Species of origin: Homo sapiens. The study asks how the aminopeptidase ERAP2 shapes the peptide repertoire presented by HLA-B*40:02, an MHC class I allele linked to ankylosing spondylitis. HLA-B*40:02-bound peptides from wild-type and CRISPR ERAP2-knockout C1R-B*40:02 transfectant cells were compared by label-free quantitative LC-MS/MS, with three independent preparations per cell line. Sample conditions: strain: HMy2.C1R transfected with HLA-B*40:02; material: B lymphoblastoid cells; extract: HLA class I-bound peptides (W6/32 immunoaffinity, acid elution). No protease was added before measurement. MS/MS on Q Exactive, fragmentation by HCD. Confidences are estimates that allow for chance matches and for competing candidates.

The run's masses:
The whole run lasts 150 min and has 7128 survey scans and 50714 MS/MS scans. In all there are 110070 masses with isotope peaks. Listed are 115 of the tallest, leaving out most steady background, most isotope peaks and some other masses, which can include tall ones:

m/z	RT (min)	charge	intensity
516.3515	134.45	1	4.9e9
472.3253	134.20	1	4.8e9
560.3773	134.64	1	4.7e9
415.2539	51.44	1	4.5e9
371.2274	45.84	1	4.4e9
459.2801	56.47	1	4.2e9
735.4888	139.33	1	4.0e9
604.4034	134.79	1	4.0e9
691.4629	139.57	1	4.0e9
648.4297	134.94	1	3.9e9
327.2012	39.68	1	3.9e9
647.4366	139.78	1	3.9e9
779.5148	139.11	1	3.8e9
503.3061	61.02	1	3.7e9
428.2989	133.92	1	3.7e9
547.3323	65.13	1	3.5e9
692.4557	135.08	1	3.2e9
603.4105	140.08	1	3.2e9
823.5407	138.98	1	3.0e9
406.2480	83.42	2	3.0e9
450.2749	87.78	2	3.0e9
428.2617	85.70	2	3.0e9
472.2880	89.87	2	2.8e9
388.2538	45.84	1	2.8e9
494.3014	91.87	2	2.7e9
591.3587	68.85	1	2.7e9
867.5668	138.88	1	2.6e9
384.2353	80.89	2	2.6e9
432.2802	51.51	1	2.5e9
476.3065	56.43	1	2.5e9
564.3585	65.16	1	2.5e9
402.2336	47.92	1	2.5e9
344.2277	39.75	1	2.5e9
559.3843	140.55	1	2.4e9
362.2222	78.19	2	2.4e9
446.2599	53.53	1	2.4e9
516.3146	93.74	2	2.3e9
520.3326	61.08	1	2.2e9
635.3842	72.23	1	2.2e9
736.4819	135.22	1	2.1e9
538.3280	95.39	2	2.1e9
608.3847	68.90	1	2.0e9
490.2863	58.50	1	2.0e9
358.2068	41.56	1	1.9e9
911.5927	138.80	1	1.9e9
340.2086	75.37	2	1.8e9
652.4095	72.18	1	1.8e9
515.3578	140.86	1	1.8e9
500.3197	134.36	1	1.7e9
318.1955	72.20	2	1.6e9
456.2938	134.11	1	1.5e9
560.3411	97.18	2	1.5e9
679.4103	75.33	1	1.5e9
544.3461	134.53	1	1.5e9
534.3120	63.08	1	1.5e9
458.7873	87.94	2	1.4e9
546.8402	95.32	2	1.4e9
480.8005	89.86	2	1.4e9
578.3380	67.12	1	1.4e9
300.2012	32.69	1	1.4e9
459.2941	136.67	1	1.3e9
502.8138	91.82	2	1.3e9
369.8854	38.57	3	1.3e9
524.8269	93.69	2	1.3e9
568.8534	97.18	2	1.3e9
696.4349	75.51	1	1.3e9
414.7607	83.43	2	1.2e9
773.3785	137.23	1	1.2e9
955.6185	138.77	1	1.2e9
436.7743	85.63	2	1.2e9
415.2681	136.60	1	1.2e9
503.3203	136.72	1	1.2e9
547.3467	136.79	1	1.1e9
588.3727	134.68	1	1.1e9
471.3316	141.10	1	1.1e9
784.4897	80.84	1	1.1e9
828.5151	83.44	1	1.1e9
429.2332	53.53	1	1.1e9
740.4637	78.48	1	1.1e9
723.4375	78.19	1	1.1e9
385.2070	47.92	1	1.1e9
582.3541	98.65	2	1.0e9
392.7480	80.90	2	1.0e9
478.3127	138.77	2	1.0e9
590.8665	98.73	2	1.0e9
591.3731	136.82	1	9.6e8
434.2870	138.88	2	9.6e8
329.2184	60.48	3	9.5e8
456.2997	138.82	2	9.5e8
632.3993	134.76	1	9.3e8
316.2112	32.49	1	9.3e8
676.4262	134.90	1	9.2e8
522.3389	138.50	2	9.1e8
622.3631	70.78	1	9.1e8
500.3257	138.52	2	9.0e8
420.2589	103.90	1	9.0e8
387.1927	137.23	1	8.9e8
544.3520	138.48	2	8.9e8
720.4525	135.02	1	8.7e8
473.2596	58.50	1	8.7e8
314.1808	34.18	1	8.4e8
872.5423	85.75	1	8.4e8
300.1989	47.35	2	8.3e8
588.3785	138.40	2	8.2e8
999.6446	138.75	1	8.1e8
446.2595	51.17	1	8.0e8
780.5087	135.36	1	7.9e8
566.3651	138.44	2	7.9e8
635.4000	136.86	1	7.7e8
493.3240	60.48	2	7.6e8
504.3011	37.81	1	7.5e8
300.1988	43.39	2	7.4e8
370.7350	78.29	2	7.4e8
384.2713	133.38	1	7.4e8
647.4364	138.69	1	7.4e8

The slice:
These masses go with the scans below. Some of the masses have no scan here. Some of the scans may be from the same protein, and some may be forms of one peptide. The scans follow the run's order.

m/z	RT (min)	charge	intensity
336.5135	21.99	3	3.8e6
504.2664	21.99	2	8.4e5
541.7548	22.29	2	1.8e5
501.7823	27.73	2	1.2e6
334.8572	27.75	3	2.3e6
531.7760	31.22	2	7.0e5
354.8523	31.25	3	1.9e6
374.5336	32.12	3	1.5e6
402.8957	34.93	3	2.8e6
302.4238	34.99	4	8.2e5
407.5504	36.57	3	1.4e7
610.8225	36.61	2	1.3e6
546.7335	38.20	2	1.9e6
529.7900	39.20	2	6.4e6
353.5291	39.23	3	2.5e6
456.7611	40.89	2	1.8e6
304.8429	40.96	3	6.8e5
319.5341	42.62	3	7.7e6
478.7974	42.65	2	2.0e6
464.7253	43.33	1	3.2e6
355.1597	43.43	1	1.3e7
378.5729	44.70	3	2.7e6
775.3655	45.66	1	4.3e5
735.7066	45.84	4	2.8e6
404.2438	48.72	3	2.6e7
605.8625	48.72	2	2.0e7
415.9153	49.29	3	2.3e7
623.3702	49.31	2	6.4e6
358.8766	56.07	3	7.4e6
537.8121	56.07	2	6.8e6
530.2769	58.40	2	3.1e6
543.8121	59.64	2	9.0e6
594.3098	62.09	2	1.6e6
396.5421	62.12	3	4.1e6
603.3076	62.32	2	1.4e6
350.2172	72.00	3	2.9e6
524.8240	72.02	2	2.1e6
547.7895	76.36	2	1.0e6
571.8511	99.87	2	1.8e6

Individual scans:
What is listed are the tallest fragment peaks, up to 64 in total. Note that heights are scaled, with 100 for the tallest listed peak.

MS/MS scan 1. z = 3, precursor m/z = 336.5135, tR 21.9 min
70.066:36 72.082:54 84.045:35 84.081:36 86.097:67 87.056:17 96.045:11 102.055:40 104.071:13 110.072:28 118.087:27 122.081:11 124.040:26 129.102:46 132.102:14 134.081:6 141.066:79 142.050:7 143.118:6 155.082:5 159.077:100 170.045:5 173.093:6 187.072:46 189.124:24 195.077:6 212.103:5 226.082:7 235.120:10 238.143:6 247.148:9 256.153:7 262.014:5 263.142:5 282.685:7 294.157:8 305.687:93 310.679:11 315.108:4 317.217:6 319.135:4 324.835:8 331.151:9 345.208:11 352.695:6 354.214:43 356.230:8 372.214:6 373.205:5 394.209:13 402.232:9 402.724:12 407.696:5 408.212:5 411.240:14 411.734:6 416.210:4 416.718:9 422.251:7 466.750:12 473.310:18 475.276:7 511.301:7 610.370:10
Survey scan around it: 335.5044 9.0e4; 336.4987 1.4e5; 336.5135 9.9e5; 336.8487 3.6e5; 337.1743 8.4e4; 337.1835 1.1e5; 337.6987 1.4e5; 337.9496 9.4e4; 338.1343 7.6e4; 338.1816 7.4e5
Call: GENPHGVKAV (very high, 99%)
Source protein: Prolyl 3-hydroxylase 2 (P3H2, Q8IVL5)
Fragment matches: 118.087 y1, 189.124 y2, 317.217 y3, 473.310 y5, 610.370 y6, 305.687 y6 2+, 354.214 y7 2+, 411.240 y8 2+, 187.072 b2, 402.724 y8-NH3 2+, 466.750 y9-H2O 2+, 159.077 a2, 212.103 internal-NP, 235.120 internal-PH, 294.157 internal-HGV, 356.230 internal-GVKA, 422.251 internal-HGVK, 70.066 P immonium, 72.082 V immonium, 84.045 E-H2O immonium, 84.081 K-NH3 immonium, 87.056 N immonium, 102.055 E immonium, 110.072 H immonium

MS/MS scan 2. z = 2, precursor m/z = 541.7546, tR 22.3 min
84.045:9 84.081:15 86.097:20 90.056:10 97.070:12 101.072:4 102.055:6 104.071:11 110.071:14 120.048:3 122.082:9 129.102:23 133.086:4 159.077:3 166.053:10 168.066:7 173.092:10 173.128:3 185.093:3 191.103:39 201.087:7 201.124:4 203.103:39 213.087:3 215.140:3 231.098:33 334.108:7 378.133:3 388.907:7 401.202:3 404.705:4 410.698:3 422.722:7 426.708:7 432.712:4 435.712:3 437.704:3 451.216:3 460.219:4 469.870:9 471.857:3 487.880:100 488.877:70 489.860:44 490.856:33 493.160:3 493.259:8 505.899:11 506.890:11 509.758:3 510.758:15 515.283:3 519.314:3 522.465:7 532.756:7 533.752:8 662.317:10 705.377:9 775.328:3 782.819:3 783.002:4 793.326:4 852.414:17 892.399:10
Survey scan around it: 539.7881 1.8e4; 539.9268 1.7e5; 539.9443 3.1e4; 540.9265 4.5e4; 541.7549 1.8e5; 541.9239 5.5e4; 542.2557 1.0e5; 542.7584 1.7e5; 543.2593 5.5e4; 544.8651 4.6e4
Call: TEM(ox)DAKTVTA (very high, 99%)
Source protein: Prolyl 3-hydroxylase 2 (P3H2, Q8IVL5)
Fragment matches: 90.056 y1, 191.103 y2, 519.314 y5, 705.377 y7, 852.414 y8, 426.708 y8 2+, 231.098 b2, 378.133 b3, 493.160 b4, 892.399 b8, 173.092 y2-H2O, 213.087 b2-H2O, 775.328 b7-H2O, 437.704 b8-H2O 2+, 203.103 a2, 509.758 precursor-CH4SO 2+, 532.756 precursor-H2O 2+, 334.108 internal-M(ox)DA, 84.045 E-H2O immonium, 84.081 K-NH3 immonium, 102.055 E immonium

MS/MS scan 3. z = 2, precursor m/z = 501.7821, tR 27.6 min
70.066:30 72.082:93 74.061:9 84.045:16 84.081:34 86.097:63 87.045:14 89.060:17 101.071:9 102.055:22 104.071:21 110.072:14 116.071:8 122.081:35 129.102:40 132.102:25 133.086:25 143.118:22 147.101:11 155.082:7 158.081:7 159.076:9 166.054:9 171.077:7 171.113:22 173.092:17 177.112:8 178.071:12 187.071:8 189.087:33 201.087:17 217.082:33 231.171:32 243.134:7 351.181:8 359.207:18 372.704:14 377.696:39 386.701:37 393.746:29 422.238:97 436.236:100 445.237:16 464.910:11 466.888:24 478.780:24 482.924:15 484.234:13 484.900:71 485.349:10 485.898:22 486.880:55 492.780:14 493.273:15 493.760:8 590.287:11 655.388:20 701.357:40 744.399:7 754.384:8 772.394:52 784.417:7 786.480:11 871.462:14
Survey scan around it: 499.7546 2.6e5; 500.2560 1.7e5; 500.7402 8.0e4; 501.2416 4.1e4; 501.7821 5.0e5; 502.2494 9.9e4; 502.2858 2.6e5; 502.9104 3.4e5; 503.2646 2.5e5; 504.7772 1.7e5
Call: SEAREKAVL (very high, 98%)
Source protein: Syntaxin-binding protein 2 (STXBP2, Q15833)
Fragment matches: 132.102 y1, 231.171 y2, 786.480 y7, 393.746 y7 2+, 217.082 b2, 701.357 b6, 351.181 b6 2+, 772.394 b7, 386.701 b7 2+, 871.462 b8, 436.236 b8 2+, 754.384 b7-H2O, 377.696 b7-H2O 2+, 189.087 a2, 744.399 a7, 492.780 precursor-H2O 2+, 493.273 precursor-NH3 2+, 143.118 internal-AV-CO, 171.113 internal-AV, 173.092 internal-EA-CO, 201.087 internal-EA, 72.082 V immonium, 84.045 E-H2O immonium, 84.081 K-NH3 immonium, 86.097 L/I immonium, 102.055 E immonium

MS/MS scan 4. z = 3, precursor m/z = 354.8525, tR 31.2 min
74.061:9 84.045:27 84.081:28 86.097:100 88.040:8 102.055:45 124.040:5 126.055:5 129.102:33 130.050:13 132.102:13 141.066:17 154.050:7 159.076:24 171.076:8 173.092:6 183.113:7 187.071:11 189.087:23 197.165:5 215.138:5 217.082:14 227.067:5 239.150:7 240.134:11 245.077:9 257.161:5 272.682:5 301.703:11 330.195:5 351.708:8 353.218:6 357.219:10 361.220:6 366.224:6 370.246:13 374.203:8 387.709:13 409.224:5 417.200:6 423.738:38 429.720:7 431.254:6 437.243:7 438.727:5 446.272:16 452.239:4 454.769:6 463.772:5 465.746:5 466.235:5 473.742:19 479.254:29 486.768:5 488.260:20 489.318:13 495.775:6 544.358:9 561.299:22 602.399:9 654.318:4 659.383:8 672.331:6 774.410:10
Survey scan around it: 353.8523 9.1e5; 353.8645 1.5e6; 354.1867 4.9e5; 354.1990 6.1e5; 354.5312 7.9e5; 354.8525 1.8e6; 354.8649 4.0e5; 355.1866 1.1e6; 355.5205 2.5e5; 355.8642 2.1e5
Call: SEDELKRSV (very high, 99%)
Source protein: Ubiquitin carboxyl-terminal hydrolase 37 (USP37, Q86T82)
Fragment matches: 361.220 y3, 489.318 y4, 602.399 y5, 301.703 y5 2+, 366.224 y6 2+, 423.738 y7 2+, 488.260 y8 2+, 217.082 b2, 429.720 b7 2+, 357.219 y6-H2O 2+, 479.254 y8-H2O 2+, 189.087 a2, 84.045 E-H2O immonium, 84.081 K-NH3 immonium, 86.097 L/I immonium, 88.040 D immonium, 102.055 E immonium

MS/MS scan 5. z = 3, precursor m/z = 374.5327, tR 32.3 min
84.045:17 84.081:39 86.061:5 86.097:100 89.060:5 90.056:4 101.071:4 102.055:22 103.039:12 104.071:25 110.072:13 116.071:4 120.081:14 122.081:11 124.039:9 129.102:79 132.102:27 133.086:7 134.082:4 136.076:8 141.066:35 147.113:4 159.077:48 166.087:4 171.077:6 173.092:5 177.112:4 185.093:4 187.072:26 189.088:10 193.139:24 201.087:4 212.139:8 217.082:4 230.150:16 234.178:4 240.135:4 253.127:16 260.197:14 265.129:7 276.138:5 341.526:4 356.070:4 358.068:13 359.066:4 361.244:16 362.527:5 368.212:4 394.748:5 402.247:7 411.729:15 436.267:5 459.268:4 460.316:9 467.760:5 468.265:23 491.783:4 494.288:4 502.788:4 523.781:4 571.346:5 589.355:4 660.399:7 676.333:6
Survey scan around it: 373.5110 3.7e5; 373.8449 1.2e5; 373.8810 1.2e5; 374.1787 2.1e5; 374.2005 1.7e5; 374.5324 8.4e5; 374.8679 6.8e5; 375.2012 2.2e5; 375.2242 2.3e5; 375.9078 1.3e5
Call: GEM(ox)KAEVTKL (very high, 99%)
Source protein: CDK5 regulatory subunit-associated protein 2 (CDK5RAP2, Q96SN8)
Fragment matches: 132.102 y1, 260.197 y2, 361.244 y3, 460.316 y4, 589.355 y5, 660.399 y6, 394.748 y7 2+, 468.265 y8 2+, 187.072 b2, 571.346 y5-H2O, 436.267 y8-CH4SO 2+, 523.781 y9-H2O 2+, 159.077 a2, 84.045 E-H2O immonium, 84.081 K-NH3 immonium, 86.097 L/I immonium, 102.055 E immonium

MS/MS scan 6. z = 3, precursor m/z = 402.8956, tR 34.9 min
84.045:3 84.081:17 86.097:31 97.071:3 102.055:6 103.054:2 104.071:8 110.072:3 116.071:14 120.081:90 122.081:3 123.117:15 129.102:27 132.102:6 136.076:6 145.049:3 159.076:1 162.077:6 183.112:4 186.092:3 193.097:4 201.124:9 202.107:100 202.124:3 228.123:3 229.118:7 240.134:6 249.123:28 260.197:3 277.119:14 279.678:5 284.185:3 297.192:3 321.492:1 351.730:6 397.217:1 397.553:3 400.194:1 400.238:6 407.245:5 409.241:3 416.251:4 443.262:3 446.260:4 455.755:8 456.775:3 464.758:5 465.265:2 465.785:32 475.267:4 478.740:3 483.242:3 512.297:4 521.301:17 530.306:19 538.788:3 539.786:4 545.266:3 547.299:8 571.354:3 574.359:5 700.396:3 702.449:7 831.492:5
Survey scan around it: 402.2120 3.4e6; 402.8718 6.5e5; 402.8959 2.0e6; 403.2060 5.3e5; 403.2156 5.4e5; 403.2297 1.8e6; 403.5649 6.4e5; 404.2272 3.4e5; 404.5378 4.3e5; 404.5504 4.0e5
Call: FEVEKKGEKL (very high, 99%)
Source protein: Ataxin-10 (ATXN10, Q9UBB4)
Fragment matches: 132.102 y1, 260.197 y2, 446.260 y4, 574.359 y5, 702.449 y6, 351.730 y6 2+, 831.492 y7, 416.251 y7 2+, 465.785 y8 2+, 530.306 y9 2+, 277.119 b2, 407.245 y7-H2O 2+, 456.775 y8-H2O 2+, 521.301 y9-H2O 2+, 249.123 a2, 397.217 precursor-NH3 3+, 201.124 internal-EV-CO, 229.118 internal-EV, 443.262 internal-EKKG, 84.045 E-H2O immonium, 84.081 K-NH3 immonium, 86.097 L/I immonium, 102.055 E immonium, 120.081 F immonium, 202.124 internal-EV-CO isotope

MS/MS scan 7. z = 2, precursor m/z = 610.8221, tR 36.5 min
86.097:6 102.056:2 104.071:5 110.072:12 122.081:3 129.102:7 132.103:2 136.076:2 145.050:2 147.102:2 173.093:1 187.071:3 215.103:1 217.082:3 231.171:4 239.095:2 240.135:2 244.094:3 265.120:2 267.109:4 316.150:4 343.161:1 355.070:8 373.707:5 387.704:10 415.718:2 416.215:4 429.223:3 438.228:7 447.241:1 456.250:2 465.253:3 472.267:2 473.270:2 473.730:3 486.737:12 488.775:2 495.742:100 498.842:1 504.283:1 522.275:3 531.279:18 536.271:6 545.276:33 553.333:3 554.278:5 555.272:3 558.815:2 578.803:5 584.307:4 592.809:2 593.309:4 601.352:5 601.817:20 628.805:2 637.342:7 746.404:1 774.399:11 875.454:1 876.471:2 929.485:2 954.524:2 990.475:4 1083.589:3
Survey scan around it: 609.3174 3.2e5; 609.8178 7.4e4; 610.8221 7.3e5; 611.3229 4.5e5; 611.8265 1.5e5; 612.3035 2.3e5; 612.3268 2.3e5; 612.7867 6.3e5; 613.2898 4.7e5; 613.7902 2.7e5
Call: HERTIHTDVL (very high, 99%)
Source protein: ATP-dependent RNA helicase DHX8 (DHX8, Q14562) (or a close relative)
Fragment matches: 132.103 y1, 231.171 y2, 447.241 y4, 584.307 y5, 954.524 y8, 1083.589 y9, 267.109 b2, 637.342 b5, 774.399 b6, 387.704 b6 2+, 875.454 b7, 438.228 b7 2+, 990.475 b8, 495.742 b8 2+, 545.276 b9 2+, 429.223 b7-H2O 2+, 486.737 b8-H2O 2+, 536.271 b9-H2O 2+, 746.404 a6, 601.817 precursor-H2O 2+, 215.103 internal-DV, 217.082 internal-TD, 316.150 internal-TDV, 86.097 L/I immonium, 102.056 E immonium, 110.072 H immonium

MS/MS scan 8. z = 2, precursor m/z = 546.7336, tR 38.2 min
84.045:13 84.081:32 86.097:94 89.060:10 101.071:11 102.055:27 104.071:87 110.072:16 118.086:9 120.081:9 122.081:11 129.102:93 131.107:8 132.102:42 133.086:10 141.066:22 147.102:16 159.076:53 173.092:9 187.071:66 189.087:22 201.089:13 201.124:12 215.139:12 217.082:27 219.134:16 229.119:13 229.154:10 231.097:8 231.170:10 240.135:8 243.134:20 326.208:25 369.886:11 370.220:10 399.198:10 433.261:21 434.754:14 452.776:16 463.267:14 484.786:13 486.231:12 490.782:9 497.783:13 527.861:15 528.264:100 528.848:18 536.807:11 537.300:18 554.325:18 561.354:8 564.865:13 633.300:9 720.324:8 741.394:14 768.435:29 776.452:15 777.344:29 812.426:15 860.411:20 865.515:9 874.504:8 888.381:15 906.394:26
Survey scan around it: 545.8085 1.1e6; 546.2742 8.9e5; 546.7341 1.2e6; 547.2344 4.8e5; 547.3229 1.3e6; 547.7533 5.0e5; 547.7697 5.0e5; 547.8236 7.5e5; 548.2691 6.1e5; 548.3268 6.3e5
Call: GEEGSFSHGSV (very high, 99%)
Source protein: Disintegrin and metalloproteinase domain-containing protein 10 (ADAM10, O14672)
Fragment matches: 118.086 y1, 399.198 y4, 486.231 y5, 633.300 y6, 720.324 y7, 777.344 y8, 906.394 y9, 187.071 b2, 888.381 y9-H2O, 159.076 a2, 84.045 E-H2O immonium, 102.055 E immonium, 110.072 H immonium, 120.081 F immonium

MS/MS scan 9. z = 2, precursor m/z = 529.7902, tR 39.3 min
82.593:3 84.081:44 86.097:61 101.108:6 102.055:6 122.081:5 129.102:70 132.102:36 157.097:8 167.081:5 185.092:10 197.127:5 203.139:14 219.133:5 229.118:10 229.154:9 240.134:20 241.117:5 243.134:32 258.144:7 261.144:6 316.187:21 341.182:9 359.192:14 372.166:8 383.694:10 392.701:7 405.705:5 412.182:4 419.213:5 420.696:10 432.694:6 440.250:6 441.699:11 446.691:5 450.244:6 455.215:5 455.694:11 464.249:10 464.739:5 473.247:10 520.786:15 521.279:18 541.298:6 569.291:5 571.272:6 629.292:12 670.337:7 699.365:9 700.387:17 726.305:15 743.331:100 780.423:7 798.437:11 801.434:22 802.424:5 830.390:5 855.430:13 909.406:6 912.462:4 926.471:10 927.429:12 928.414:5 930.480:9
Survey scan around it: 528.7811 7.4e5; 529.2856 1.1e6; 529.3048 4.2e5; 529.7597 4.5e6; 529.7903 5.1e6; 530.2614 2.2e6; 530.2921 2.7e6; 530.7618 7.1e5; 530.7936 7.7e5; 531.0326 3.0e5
Call: KETPDKVEL (very high, 99%)
Source protein: Periodic tryptophan protein 1 homolog (PWP1, Q13610)
Fragment matches: 132.102 y1, 261.144 y2, 700.387 y6, 801.434 y7, 930.480 y8, 258.144 b2, 359.192 b3, 571.272 b5, 699.365 b6, 798.437 b7, 464.249 b8 2+, 243.134 y2-H2O, 912.462 y8-H2O, 240.134 b2-H2O, 241.117 b2-NH3, 341.182 b3-H2O, 780.423 b7-H2O, 101.108 a1, 520.786 precursor-H2O 2+, 521.279 precursor-NH3 2+, 440.250 internal-PDKV, 569.291 internal-PDKVE, 84.081 K-NH3 immonium, 86.097 L/I immonium, 102.055 E immonium

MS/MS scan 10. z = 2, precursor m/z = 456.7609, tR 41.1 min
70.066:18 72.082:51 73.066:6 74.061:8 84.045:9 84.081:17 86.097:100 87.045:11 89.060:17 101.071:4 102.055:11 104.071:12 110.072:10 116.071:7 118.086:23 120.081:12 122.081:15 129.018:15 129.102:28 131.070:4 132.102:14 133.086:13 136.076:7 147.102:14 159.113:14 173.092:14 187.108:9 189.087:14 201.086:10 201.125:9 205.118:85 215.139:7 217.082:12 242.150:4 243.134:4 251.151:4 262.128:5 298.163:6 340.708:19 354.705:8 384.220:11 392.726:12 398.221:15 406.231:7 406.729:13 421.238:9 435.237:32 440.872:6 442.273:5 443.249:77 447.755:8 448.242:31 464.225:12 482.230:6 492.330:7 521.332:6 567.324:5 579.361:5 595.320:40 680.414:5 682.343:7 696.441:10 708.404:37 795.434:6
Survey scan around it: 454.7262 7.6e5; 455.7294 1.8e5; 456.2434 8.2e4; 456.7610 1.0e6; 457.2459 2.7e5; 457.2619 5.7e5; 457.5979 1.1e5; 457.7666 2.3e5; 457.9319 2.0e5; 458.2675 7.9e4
Call: SEKHLISV (high, 95%)
Source protein: SH3KBP1-binding protein 1 (SHKBP1, Q8TBC3)
Fragment matches: 118.086 y1, 205.118 y2, 696.441 y6, 217.082 b2, 595.320 b5, 298.163 b5 2+, 708.404 b6, 354.705 b6 2+, 795.434 b7, 398.221 b7 2+, 187.108 y2-H2O, 464.225 b4-H2O, 189.087 a2, 567.324 a5, 447.755 precursor-H2O 2+, 201.125 internal-IS, 251.151 internal-HL, 492.330 internal-KHLI, 72.082 V immonium, 84.045 E-H2O immonium, 84.081 K-NH3 immonium, 86.097 L/I immonium, 102.055 E immonium, 110.072 H immonium

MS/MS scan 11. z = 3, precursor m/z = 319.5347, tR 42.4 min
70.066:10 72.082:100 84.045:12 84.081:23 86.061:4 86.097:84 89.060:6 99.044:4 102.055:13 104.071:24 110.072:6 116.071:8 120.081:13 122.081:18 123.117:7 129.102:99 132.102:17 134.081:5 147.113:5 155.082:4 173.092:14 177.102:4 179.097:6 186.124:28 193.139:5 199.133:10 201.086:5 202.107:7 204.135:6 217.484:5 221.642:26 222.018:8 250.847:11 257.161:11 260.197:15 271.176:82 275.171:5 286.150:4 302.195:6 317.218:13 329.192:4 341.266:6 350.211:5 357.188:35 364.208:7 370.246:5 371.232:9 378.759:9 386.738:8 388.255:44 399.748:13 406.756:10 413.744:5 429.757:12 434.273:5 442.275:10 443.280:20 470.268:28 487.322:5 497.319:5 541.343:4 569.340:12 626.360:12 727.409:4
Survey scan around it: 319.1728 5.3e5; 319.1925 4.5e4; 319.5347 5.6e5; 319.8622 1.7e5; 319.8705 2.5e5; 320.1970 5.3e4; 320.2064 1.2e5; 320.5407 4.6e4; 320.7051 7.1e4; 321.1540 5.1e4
Call: AERLVAGKL (very high, 99%)
Source protein: Dolichyl-diphosphooligosaccharide--protein glycosyltransferase subunit 1 (RPN1, P04843)
Fragment matches: 132.102 y1, 260.197 y2, 317.218 y3, 388.255 y4, 487.322 y5, 378.759 y7 2+, 443.280 y8 2+, 201.086 b2, 357.188 b3, 179.097 b3 2+, 470.268 b4, 569.340 b5, 371.232 y4-NH3, 370.246 y7-NH3 2+, 434.273 y8-H2O 2+, 173.092 a2, 329.192 a3, 442.275 a4, 541.343 a5, 186.124 internal-GK, 257.161 internal-AGK, 286.150 internal-ER, 72.082 V immonium, 84.045 E-H2O immonium, 84.081 K-NH3 immonium, 86.097 L/I immonium, 102.055 E immonium

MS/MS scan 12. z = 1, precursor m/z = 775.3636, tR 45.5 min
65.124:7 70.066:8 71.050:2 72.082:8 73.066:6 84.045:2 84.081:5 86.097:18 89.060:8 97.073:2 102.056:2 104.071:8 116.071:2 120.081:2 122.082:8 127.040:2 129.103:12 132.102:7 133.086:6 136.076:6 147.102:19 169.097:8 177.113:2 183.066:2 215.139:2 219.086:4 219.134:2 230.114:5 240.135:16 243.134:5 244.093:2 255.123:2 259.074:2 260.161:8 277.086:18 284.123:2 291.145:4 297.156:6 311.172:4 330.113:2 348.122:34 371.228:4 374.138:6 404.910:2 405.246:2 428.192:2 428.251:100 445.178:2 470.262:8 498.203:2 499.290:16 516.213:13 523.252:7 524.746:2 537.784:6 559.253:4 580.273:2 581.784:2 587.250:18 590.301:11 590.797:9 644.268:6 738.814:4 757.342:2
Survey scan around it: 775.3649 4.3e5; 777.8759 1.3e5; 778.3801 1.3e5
Call: M(ox)EAPAAGL (high, 95%)
Source protein: Dolichyl-diphosphooligosaccharide--protein glycosyltransferase subunit 1 (RPN1, P04843)
Fragment matches: 132.102 y1, 260.161 y3, 428.251 y5, 499.290 y6, 277.086 b2, 348.122 b3, 445.178 b4, 516.213 b5, 587.250 b6, 644.268 b7, 284.123 b3-CH4SO, 498.203 b5-H2O, 523.252 b6-CH4SO, 580.273 b7-CH4SO, 559.253 a6, 169.097 internal-AP, 240.135 internal-APA, 297.156 internal-PAAG, 311.172 internal-APAA, 70.066 P immonium, 84.045 E-H2O immonium, 86.097 L/I immonium, 102.056 E immonium

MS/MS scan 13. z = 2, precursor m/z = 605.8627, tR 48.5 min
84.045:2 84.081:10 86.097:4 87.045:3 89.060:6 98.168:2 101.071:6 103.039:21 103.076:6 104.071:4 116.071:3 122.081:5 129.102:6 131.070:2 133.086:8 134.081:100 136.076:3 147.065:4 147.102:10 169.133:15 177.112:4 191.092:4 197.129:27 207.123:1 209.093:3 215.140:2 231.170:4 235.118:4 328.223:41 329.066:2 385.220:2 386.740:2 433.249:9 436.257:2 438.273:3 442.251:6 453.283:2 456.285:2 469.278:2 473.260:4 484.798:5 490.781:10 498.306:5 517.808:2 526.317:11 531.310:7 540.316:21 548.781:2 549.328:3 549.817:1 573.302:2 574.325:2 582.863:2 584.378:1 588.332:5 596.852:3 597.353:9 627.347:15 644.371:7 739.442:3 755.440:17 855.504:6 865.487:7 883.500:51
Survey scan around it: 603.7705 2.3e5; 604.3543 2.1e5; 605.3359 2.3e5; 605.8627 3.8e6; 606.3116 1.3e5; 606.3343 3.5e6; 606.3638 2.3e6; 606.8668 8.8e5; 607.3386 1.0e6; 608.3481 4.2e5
Call: REVLEKQPVL (very high, 99%)
Source protein: Proteasome subunit beta type-4 (PSMB4, P28070)
Fragment matches: 231.170 y2, 328.223 y3, 456.285 y4, 584.378 y5, 385.220 b3, 498.306 b4, 627.347 b5, 755.440 b6, 883.500 b7, 442.251 b7 2+, 490.781 b8 2+, 540.316 b9 2+, 438.273 y4-H2O, 865.487 b7-H2O, 433.249 b7-H2O 2+, 531.310 b9-H2O 2+, 855.504 a7, 596.852 precursor-H2O 2+, 597.353 precursor-NH3 2+, 453.283 internal-KQPV, 84.045 E-H2O immonium, 84.081 K-NH3 immonium, 86.097 L/I immonium, 101.071 Q immonium

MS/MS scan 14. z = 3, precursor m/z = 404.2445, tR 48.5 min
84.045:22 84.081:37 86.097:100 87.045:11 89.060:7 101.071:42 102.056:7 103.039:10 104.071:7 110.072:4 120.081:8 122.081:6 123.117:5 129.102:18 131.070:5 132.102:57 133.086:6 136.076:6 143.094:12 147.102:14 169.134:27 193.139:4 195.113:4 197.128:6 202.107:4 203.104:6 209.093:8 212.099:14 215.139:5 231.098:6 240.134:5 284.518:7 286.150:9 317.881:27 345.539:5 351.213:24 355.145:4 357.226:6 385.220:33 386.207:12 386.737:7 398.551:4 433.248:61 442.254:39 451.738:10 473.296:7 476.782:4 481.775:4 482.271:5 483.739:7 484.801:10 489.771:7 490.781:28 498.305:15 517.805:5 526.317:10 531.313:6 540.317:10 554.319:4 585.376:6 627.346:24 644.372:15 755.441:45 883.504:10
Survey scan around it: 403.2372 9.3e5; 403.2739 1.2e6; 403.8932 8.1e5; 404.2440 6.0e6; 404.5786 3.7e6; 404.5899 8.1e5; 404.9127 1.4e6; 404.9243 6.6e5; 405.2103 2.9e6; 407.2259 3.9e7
The same neutral mass as scan 13, at another charge and at about the same time. Recurring here: that scan's b3, b4, b5, b6, b7, b7 2+, b8 2+ and b9 2+.
Call: REVLEKQPVL (very high, 99%)
Source protein: Proteasome subunit beta type-4 (PSMB4, P28070)
Fragment matches: 132.102 y1, 286.150 b2, 385.220 b3, 498.305 b4, 627.346 b5, 755.441 b6, 883.504 b7, 442.254 b7 2+, 490.781 b8 2+, 540.317 b9 2+, 433.248 b7-H2O 2+, 481.775 b8-H2O 2+, 482.271 b8-NH3 2+, 531.313 b9-H2O 2+, 357.226 a3, 169.134 internal-PV-CO, 197.128 internal-PV, 386.207 internal-EKQ, 84.045 E-H2O immonium, 84.081 K-NH3 immonium, 86.097 L/I immonium, 101.071 Q immonium, 102.056 E immonium

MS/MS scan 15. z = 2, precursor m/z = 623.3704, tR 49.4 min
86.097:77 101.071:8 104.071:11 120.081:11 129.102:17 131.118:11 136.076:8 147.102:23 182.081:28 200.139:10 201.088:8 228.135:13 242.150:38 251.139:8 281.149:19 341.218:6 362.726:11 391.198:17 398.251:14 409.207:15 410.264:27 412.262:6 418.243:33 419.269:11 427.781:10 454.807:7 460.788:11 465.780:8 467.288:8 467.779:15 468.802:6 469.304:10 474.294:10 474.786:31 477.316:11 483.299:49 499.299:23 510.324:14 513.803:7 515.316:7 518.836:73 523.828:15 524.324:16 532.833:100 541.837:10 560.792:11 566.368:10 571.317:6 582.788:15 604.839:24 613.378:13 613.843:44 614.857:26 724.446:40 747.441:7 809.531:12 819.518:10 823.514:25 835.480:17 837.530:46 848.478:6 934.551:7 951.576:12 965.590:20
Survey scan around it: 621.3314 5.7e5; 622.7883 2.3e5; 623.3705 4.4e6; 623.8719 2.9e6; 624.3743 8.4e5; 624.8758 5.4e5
Call: IQRTPKIQVY (very high, 98%)
Source protein: Beta-2-microglobulin (B2M, P61769)
Fragment matches: 182.081 y1, 281.149 y2, 409.207 y3, 747.441 y6, 242.150 b2, 398.251 b3, 499.299 b4, 724.446 b6, 362.726 b6 2+, 837.530 b7, 419.269 b7 2+, 965.590 b8, 483.299 b8 2+, 532.833 b9 2+, 391.198 y3-H2O, 819.518 b7-H2O, 410.264 b7-H2O 2+, 474.294 b8-H2O 2+, 474.786 b8-NH3 2+, 523.828 b9-H2O 2+, 524.324 b9-NH3 2+, 809.531 a7, 614.857 precursor-NH3 2+, 200.139 internal-QV-CO, 228.135 internal-QV, 341.218 internal-IQV, 566.368 internal-PKIQV, 86.097 L/I immonium, 101.071 Q immonium, 136.076 Y immonium

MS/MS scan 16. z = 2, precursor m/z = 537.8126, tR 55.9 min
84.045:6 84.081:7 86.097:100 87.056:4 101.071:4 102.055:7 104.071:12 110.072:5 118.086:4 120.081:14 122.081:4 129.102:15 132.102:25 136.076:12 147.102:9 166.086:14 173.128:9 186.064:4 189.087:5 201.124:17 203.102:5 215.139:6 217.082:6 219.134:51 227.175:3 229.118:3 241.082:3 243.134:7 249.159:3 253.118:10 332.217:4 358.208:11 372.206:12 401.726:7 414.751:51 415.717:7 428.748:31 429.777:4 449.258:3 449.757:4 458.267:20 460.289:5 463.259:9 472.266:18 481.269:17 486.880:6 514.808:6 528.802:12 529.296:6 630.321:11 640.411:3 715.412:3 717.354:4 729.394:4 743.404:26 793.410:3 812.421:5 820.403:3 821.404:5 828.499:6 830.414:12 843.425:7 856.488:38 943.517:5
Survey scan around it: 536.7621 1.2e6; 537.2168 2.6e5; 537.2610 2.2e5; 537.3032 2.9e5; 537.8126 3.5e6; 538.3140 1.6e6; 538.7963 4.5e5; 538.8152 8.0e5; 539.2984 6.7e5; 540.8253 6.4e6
Call: SERKEILSL (high, 95%)
Source protein: Cyclin-G2 (CCNG2, Q16589)
Fragment matches: 132.102 y1, 219.134 y2, 332.217 y3, 429.777 y7 2+, 217.082 b2, 630.321 b5, 743.404 b6, 372.206 b6 2+, 856.488 b7, 428.748 b7 2+, 943.517 b8, 472.266 b8 2+, 201.124 y2-H2O, 463.259 b8-H2O 2+, 189.087 a2, 715.412 a6, 828.499 a7, 528.802 precursor-H2O 2+, 529.296 precursor-NH3 2+, 215.139 internal-EI-CO, 227.175 internal-IL, 243.134 internal-EI, 84.045 E-H2O immonium, 84.081 K-NH3 immonium, 86.097 L/I immonium, 102.055 E immonium

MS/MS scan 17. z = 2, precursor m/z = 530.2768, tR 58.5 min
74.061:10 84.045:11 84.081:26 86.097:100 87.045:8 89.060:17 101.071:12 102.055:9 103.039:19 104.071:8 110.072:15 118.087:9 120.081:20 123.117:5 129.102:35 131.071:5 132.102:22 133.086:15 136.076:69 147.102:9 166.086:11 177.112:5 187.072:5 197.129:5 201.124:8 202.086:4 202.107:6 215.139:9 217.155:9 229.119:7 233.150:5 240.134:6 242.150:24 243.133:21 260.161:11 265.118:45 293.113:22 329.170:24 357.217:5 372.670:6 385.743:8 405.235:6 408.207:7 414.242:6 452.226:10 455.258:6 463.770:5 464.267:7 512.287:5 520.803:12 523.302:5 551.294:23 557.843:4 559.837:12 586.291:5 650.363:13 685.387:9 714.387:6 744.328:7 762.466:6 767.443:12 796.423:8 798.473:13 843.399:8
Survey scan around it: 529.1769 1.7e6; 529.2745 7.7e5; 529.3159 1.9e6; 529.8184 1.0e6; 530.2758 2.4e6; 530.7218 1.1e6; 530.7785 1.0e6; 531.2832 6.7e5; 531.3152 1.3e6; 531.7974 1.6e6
Call: YESINHVVV (high, 95%)
Source protein: Protein Hikeshi (HIKESHI, Q53FT3)
Fragment matches: 118.087 y1, 217.155 y2, 767.443 y7, 293.113 b2, 744.328 b6, 372.670 b6 2+, 843.399 b7, 265.118 a2, 452.226 internal-SINH, 84.045 E-H2O immonium, 86.097 L/I immonium, 102.055 E immonium, 110.072 H immonium, 136.076 Y immonium

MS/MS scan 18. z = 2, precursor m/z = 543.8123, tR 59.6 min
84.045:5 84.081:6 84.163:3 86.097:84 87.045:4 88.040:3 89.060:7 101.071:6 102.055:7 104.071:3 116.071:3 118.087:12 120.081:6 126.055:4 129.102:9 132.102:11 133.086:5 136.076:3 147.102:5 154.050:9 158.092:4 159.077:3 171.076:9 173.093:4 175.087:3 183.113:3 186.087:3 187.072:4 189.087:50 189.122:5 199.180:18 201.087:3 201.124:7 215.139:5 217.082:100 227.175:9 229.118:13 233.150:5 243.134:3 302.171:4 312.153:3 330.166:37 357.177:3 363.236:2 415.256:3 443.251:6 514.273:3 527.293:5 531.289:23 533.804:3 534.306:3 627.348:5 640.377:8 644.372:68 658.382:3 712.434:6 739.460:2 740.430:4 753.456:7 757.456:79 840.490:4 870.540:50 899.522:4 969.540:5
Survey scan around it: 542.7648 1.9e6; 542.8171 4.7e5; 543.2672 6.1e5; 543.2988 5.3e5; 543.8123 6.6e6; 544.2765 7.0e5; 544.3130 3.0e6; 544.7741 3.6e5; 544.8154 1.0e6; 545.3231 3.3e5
Call: SEIILRQEV (very high, 99%)
Source protein: GPI alpha-1,4-mannosyltransferase I, stabilizing subunit (PIGX, Q8TBF5)
Fragment matches: 118.087 y1, 531.289 y4, 644.372 y5, 757.456 y6, 870.540 y7, 217.082 b2, 330.166 b3, 443.251 b4, 712.434 b6, 840.490 b7, 969.540 b8, 229.118 y2-H2O, 357.177 y3-H2O, 627.348 y5-NH3, 740.430 y6-NH3, 312.153 b3-H2O, 189.087 a2, 302.171 a3, 415.256 a4, 199.180 internal-II-CO, 215.139 internal-EI-CO, 227.175 internal-II, 243.134 internal-EI, 527.293 internal-LRQE, 84.045 E-H2O immonium, 86.097 L/I immonium, 101.071 Q immonium, 102.055 E immonium

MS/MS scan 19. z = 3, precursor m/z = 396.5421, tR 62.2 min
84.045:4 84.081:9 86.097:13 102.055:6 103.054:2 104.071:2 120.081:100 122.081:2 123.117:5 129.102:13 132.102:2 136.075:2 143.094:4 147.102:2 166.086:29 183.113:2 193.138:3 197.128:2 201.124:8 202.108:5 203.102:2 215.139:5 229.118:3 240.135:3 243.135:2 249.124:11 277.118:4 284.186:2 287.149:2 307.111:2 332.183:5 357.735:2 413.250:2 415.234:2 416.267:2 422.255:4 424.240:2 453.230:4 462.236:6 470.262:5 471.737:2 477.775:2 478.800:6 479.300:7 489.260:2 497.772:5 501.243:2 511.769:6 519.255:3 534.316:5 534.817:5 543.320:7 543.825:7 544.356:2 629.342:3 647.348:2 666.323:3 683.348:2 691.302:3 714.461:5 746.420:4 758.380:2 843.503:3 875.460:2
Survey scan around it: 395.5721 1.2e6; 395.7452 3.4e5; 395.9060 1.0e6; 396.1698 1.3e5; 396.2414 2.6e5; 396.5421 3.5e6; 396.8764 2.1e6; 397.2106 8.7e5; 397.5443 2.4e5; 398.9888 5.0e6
Call: FEKNFKEVF (very high, 99%)
Source protein: Nuclear body protein SP140 (SP140, Q13342)
Fragment matches: 166.086 y1, 277.118 b2, 519.255 b4, 666.323 b5, 462.236 b7 2+, 511.769 b8 2+, 501.243 b4-H2O, 453.230 b7-H2O 2+, 249.124 a2, 201.124 internal-EV-CO, 229.118 internal-EV, 84.045 E-H2O immonium, 84.081 K-NH3 immonium, 102.055 E immonium, 120.081 F immonium

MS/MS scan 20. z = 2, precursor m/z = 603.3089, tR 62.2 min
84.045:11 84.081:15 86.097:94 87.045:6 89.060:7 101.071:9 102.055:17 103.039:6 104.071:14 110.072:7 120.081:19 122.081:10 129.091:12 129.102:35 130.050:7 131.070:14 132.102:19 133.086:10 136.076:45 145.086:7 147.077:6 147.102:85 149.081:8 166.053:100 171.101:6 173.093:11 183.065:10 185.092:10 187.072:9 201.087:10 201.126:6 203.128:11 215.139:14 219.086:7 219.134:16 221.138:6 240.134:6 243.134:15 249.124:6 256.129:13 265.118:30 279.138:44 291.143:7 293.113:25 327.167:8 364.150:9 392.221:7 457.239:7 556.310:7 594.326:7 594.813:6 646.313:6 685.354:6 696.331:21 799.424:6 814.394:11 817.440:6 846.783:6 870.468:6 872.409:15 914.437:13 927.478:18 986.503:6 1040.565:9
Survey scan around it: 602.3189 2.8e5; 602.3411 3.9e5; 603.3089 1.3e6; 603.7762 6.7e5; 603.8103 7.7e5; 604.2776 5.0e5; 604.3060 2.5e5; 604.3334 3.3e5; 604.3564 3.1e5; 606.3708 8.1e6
Call: AEKQVEELLM(ox) (very high, 99%)
Source protein: ELKS/Rab6-interacting/CAST family member 1 (ERC1, Q8IUD2)
Fragment matches: 166.053 y1, 279.138 y2, 392.221 y3, 201.087 b2, 457.239 b4, 556.310 b5, 685.354 b6, 814.394 b7, 927.478 b8, 1040.565 b9, 215.139 y2-CH4SO, 173.093 a2, 84.045 E-H2O immonium, 84.081 K-NH3 immonium, 86.097 L/I immonium, 101.071 Q immonium, 102.055 E immonium

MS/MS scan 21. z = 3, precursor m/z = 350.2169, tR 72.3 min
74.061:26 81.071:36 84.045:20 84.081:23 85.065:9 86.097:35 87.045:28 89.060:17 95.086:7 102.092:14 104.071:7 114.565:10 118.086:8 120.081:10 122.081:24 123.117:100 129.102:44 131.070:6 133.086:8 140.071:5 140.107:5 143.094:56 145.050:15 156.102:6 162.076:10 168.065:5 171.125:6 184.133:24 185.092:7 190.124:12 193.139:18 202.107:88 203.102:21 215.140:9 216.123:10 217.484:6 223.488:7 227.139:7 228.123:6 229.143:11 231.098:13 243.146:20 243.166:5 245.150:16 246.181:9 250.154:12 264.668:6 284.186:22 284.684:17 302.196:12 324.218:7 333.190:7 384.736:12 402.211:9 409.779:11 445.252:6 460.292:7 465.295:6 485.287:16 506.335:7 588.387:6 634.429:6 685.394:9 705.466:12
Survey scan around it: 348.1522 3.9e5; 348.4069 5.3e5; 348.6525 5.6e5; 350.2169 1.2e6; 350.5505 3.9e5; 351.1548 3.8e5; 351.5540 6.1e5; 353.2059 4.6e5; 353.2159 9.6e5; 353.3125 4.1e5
Call: TEIAKFLKV (very high, 99%)
Source protein: Protein disulfide-isomerase A4 (PDIA4, P13667)
Fragment matches: 118.086 y1, 246.181 y2, 506.335 y4, 634.429 y5, 705.466 y6, 409.779 y7 2+, 231.098 b2, 465.295 y8-H2O 2+, 74.061 a1, 203.102 a2, 84.045 E-H2O immonium, 84.081 K-NH3 immonium, 86.097 L/I immonium, 120.081 F immonium

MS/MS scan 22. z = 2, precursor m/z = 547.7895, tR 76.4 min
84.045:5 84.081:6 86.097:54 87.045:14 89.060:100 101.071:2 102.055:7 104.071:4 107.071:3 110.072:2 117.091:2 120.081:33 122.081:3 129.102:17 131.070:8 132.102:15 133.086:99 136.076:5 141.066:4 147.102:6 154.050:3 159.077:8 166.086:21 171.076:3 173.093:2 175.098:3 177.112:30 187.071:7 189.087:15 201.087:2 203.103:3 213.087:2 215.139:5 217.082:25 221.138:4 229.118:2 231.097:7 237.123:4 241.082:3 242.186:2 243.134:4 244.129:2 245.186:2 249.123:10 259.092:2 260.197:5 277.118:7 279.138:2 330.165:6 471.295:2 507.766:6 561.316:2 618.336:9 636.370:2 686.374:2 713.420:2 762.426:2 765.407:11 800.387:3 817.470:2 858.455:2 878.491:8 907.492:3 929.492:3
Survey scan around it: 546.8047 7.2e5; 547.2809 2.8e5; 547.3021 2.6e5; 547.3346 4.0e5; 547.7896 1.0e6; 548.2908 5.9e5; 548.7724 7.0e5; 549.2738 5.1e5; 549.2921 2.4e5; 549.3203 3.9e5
Call: SEIEKLSAAF (moderate, 80%)
Source protein: CDK5 regulatory subunit-associated protein 2 (CDK5RAP2, Q96SN8), if the peptide is right
Fragment matches: 166.086 y1, 237.123 y2, 636.370 y6, 765.407 y7, 878.491 y8, 217.082 b2, 330.165 b3, 858.455 b8, 929.492 b9, 189.087 a2, 84.045 E-H2O immonium, 84.081 K-NH3 immonium, 86.097 L/I immonium, 102.055 E immonium, 120.081 F immonium

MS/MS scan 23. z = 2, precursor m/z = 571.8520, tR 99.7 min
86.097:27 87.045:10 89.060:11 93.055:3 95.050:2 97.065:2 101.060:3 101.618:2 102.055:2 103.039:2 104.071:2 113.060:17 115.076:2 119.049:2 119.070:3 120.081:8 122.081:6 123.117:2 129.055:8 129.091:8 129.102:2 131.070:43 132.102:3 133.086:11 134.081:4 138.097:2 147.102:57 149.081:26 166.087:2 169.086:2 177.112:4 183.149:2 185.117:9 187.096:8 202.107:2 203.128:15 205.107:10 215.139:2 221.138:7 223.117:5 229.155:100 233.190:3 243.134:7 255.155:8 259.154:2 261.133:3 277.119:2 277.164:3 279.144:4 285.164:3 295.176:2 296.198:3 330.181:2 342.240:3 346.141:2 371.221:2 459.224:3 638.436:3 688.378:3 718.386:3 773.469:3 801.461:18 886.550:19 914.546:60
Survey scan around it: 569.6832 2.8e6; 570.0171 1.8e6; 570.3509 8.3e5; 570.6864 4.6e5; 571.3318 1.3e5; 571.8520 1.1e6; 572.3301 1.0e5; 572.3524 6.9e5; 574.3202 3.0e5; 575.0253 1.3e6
Call: FEARIALLPL (high, 95%)
Source protein: NADH dehydrogenase [ubiquinone] 1 alpha subcomplex subunit 13 (NDUFA13, Q9P0J0)
Fragment matches: 132.102 y1, 229.155 y2, 342.240 y3, 277.119 b2, 688.378 b6, 801.461 b7, 914.546 b8, 773.469 a7, 886.550 a8, 86.097 L/I immonium, 102.055 E immonium, 120.081 F immonium

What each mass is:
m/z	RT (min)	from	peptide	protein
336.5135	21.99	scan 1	GENPHGVKAV	P3H2
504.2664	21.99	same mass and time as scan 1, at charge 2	GENPHGVKAV	P3H2
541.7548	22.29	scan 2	TEM(ox)DAKTVTA	P3H2
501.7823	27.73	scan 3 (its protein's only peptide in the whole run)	SEAREKAVL	STXBP2 (rests on one peptide)
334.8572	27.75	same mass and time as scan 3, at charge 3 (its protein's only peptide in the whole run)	SEAREKAVL	STXBP2 (rests on one peptide)
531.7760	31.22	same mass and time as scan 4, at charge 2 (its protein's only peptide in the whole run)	SEDELKRSV	USP37 (rests on one peptide)
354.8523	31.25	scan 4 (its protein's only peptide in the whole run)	SEDELKRSV	USP37 (rests on one peptide)
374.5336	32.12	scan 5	GEM(ox)KAEVTKL	CDK5RAP2
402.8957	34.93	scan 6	FEVEKKGEKL	ATXN10
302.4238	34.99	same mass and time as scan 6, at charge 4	FEVEKKGEKL	ATXN10
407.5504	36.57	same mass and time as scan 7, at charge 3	HERTIHTDVL	DHX8 (or a close relative)
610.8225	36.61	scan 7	HERTIHTDVL	DHX8 (or a close relative)
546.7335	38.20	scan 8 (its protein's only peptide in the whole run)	GEEGSFSHGSV	ADAM10 (rests on one peptide)
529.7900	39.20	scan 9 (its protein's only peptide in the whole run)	KETPDKVEL	PWP1 (rests on one peptide)
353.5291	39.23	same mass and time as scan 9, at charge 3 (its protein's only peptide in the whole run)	KETPDKVEL	PWP1 (rests on one peptide)
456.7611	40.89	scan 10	SEKHLISV	SHKBP1
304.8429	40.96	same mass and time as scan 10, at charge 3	SEKHLISV	SHKBP1
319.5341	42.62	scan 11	AERLVAGKL	RPN1
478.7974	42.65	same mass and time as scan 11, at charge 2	AERLVAGKL	RPN1
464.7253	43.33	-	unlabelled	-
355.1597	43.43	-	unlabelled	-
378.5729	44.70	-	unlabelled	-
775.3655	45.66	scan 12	M(ox)EAPAAGL	RPN1
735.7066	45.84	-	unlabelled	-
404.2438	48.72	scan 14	REVLEKQPVL	PSMB4
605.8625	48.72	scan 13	REVLEKQPVL	PSMB4
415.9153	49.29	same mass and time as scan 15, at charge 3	IQRTPKIQVY	B2M
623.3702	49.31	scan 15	IQRTPKIQVY	B2M
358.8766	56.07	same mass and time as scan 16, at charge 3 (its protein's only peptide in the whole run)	SERKEILSL	CCNG2 (rests on one peptide)
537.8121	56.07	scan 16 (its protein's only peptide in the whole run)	SERKEILSL	CCNG2 (rests on one peptide)
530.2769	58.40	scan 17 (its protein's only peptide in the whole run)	YESINHVVV	HIKESHI (rests on one peptide)
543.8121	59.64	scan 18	SEIILRQEV	PIGX
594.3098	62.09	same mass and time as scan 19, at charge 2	FEKNFKEVF	SP140
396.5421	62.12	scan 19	FEKNFKEVF	SP140
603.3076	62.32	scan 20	AEKQVEELLM(ox)	ERC1
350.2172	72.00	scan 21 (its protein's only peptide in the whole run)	TEIAKFLKV	PDIA4 (rests on one peptide)
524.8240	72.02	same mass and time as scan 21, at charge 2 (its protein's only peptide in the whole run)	TEIAKFLKV	PDIA4 (rests on one peptide)
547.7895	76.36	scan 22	SEIEKLSAAF (uncertain)	CDK5RAP2, if the peptide is right
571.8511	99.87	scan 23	FEARIALLPL	NDUFA13

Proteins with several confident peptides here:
- Scans 1 and 2: 2 peptides of Prolyl 3-hydroxylase 2 (P3H2, Q8IVL5). These scans cover residues 623-632 and 648-657 of its 708 residues.
- Scans 11 and 12: 2 peptides of Dolichyl-diphosphooligosaccharide--protein glycosyltransferase subunit 1 (RPN1, P04843). These scans cover residues 1-8 and 569-577 of its 607 residues.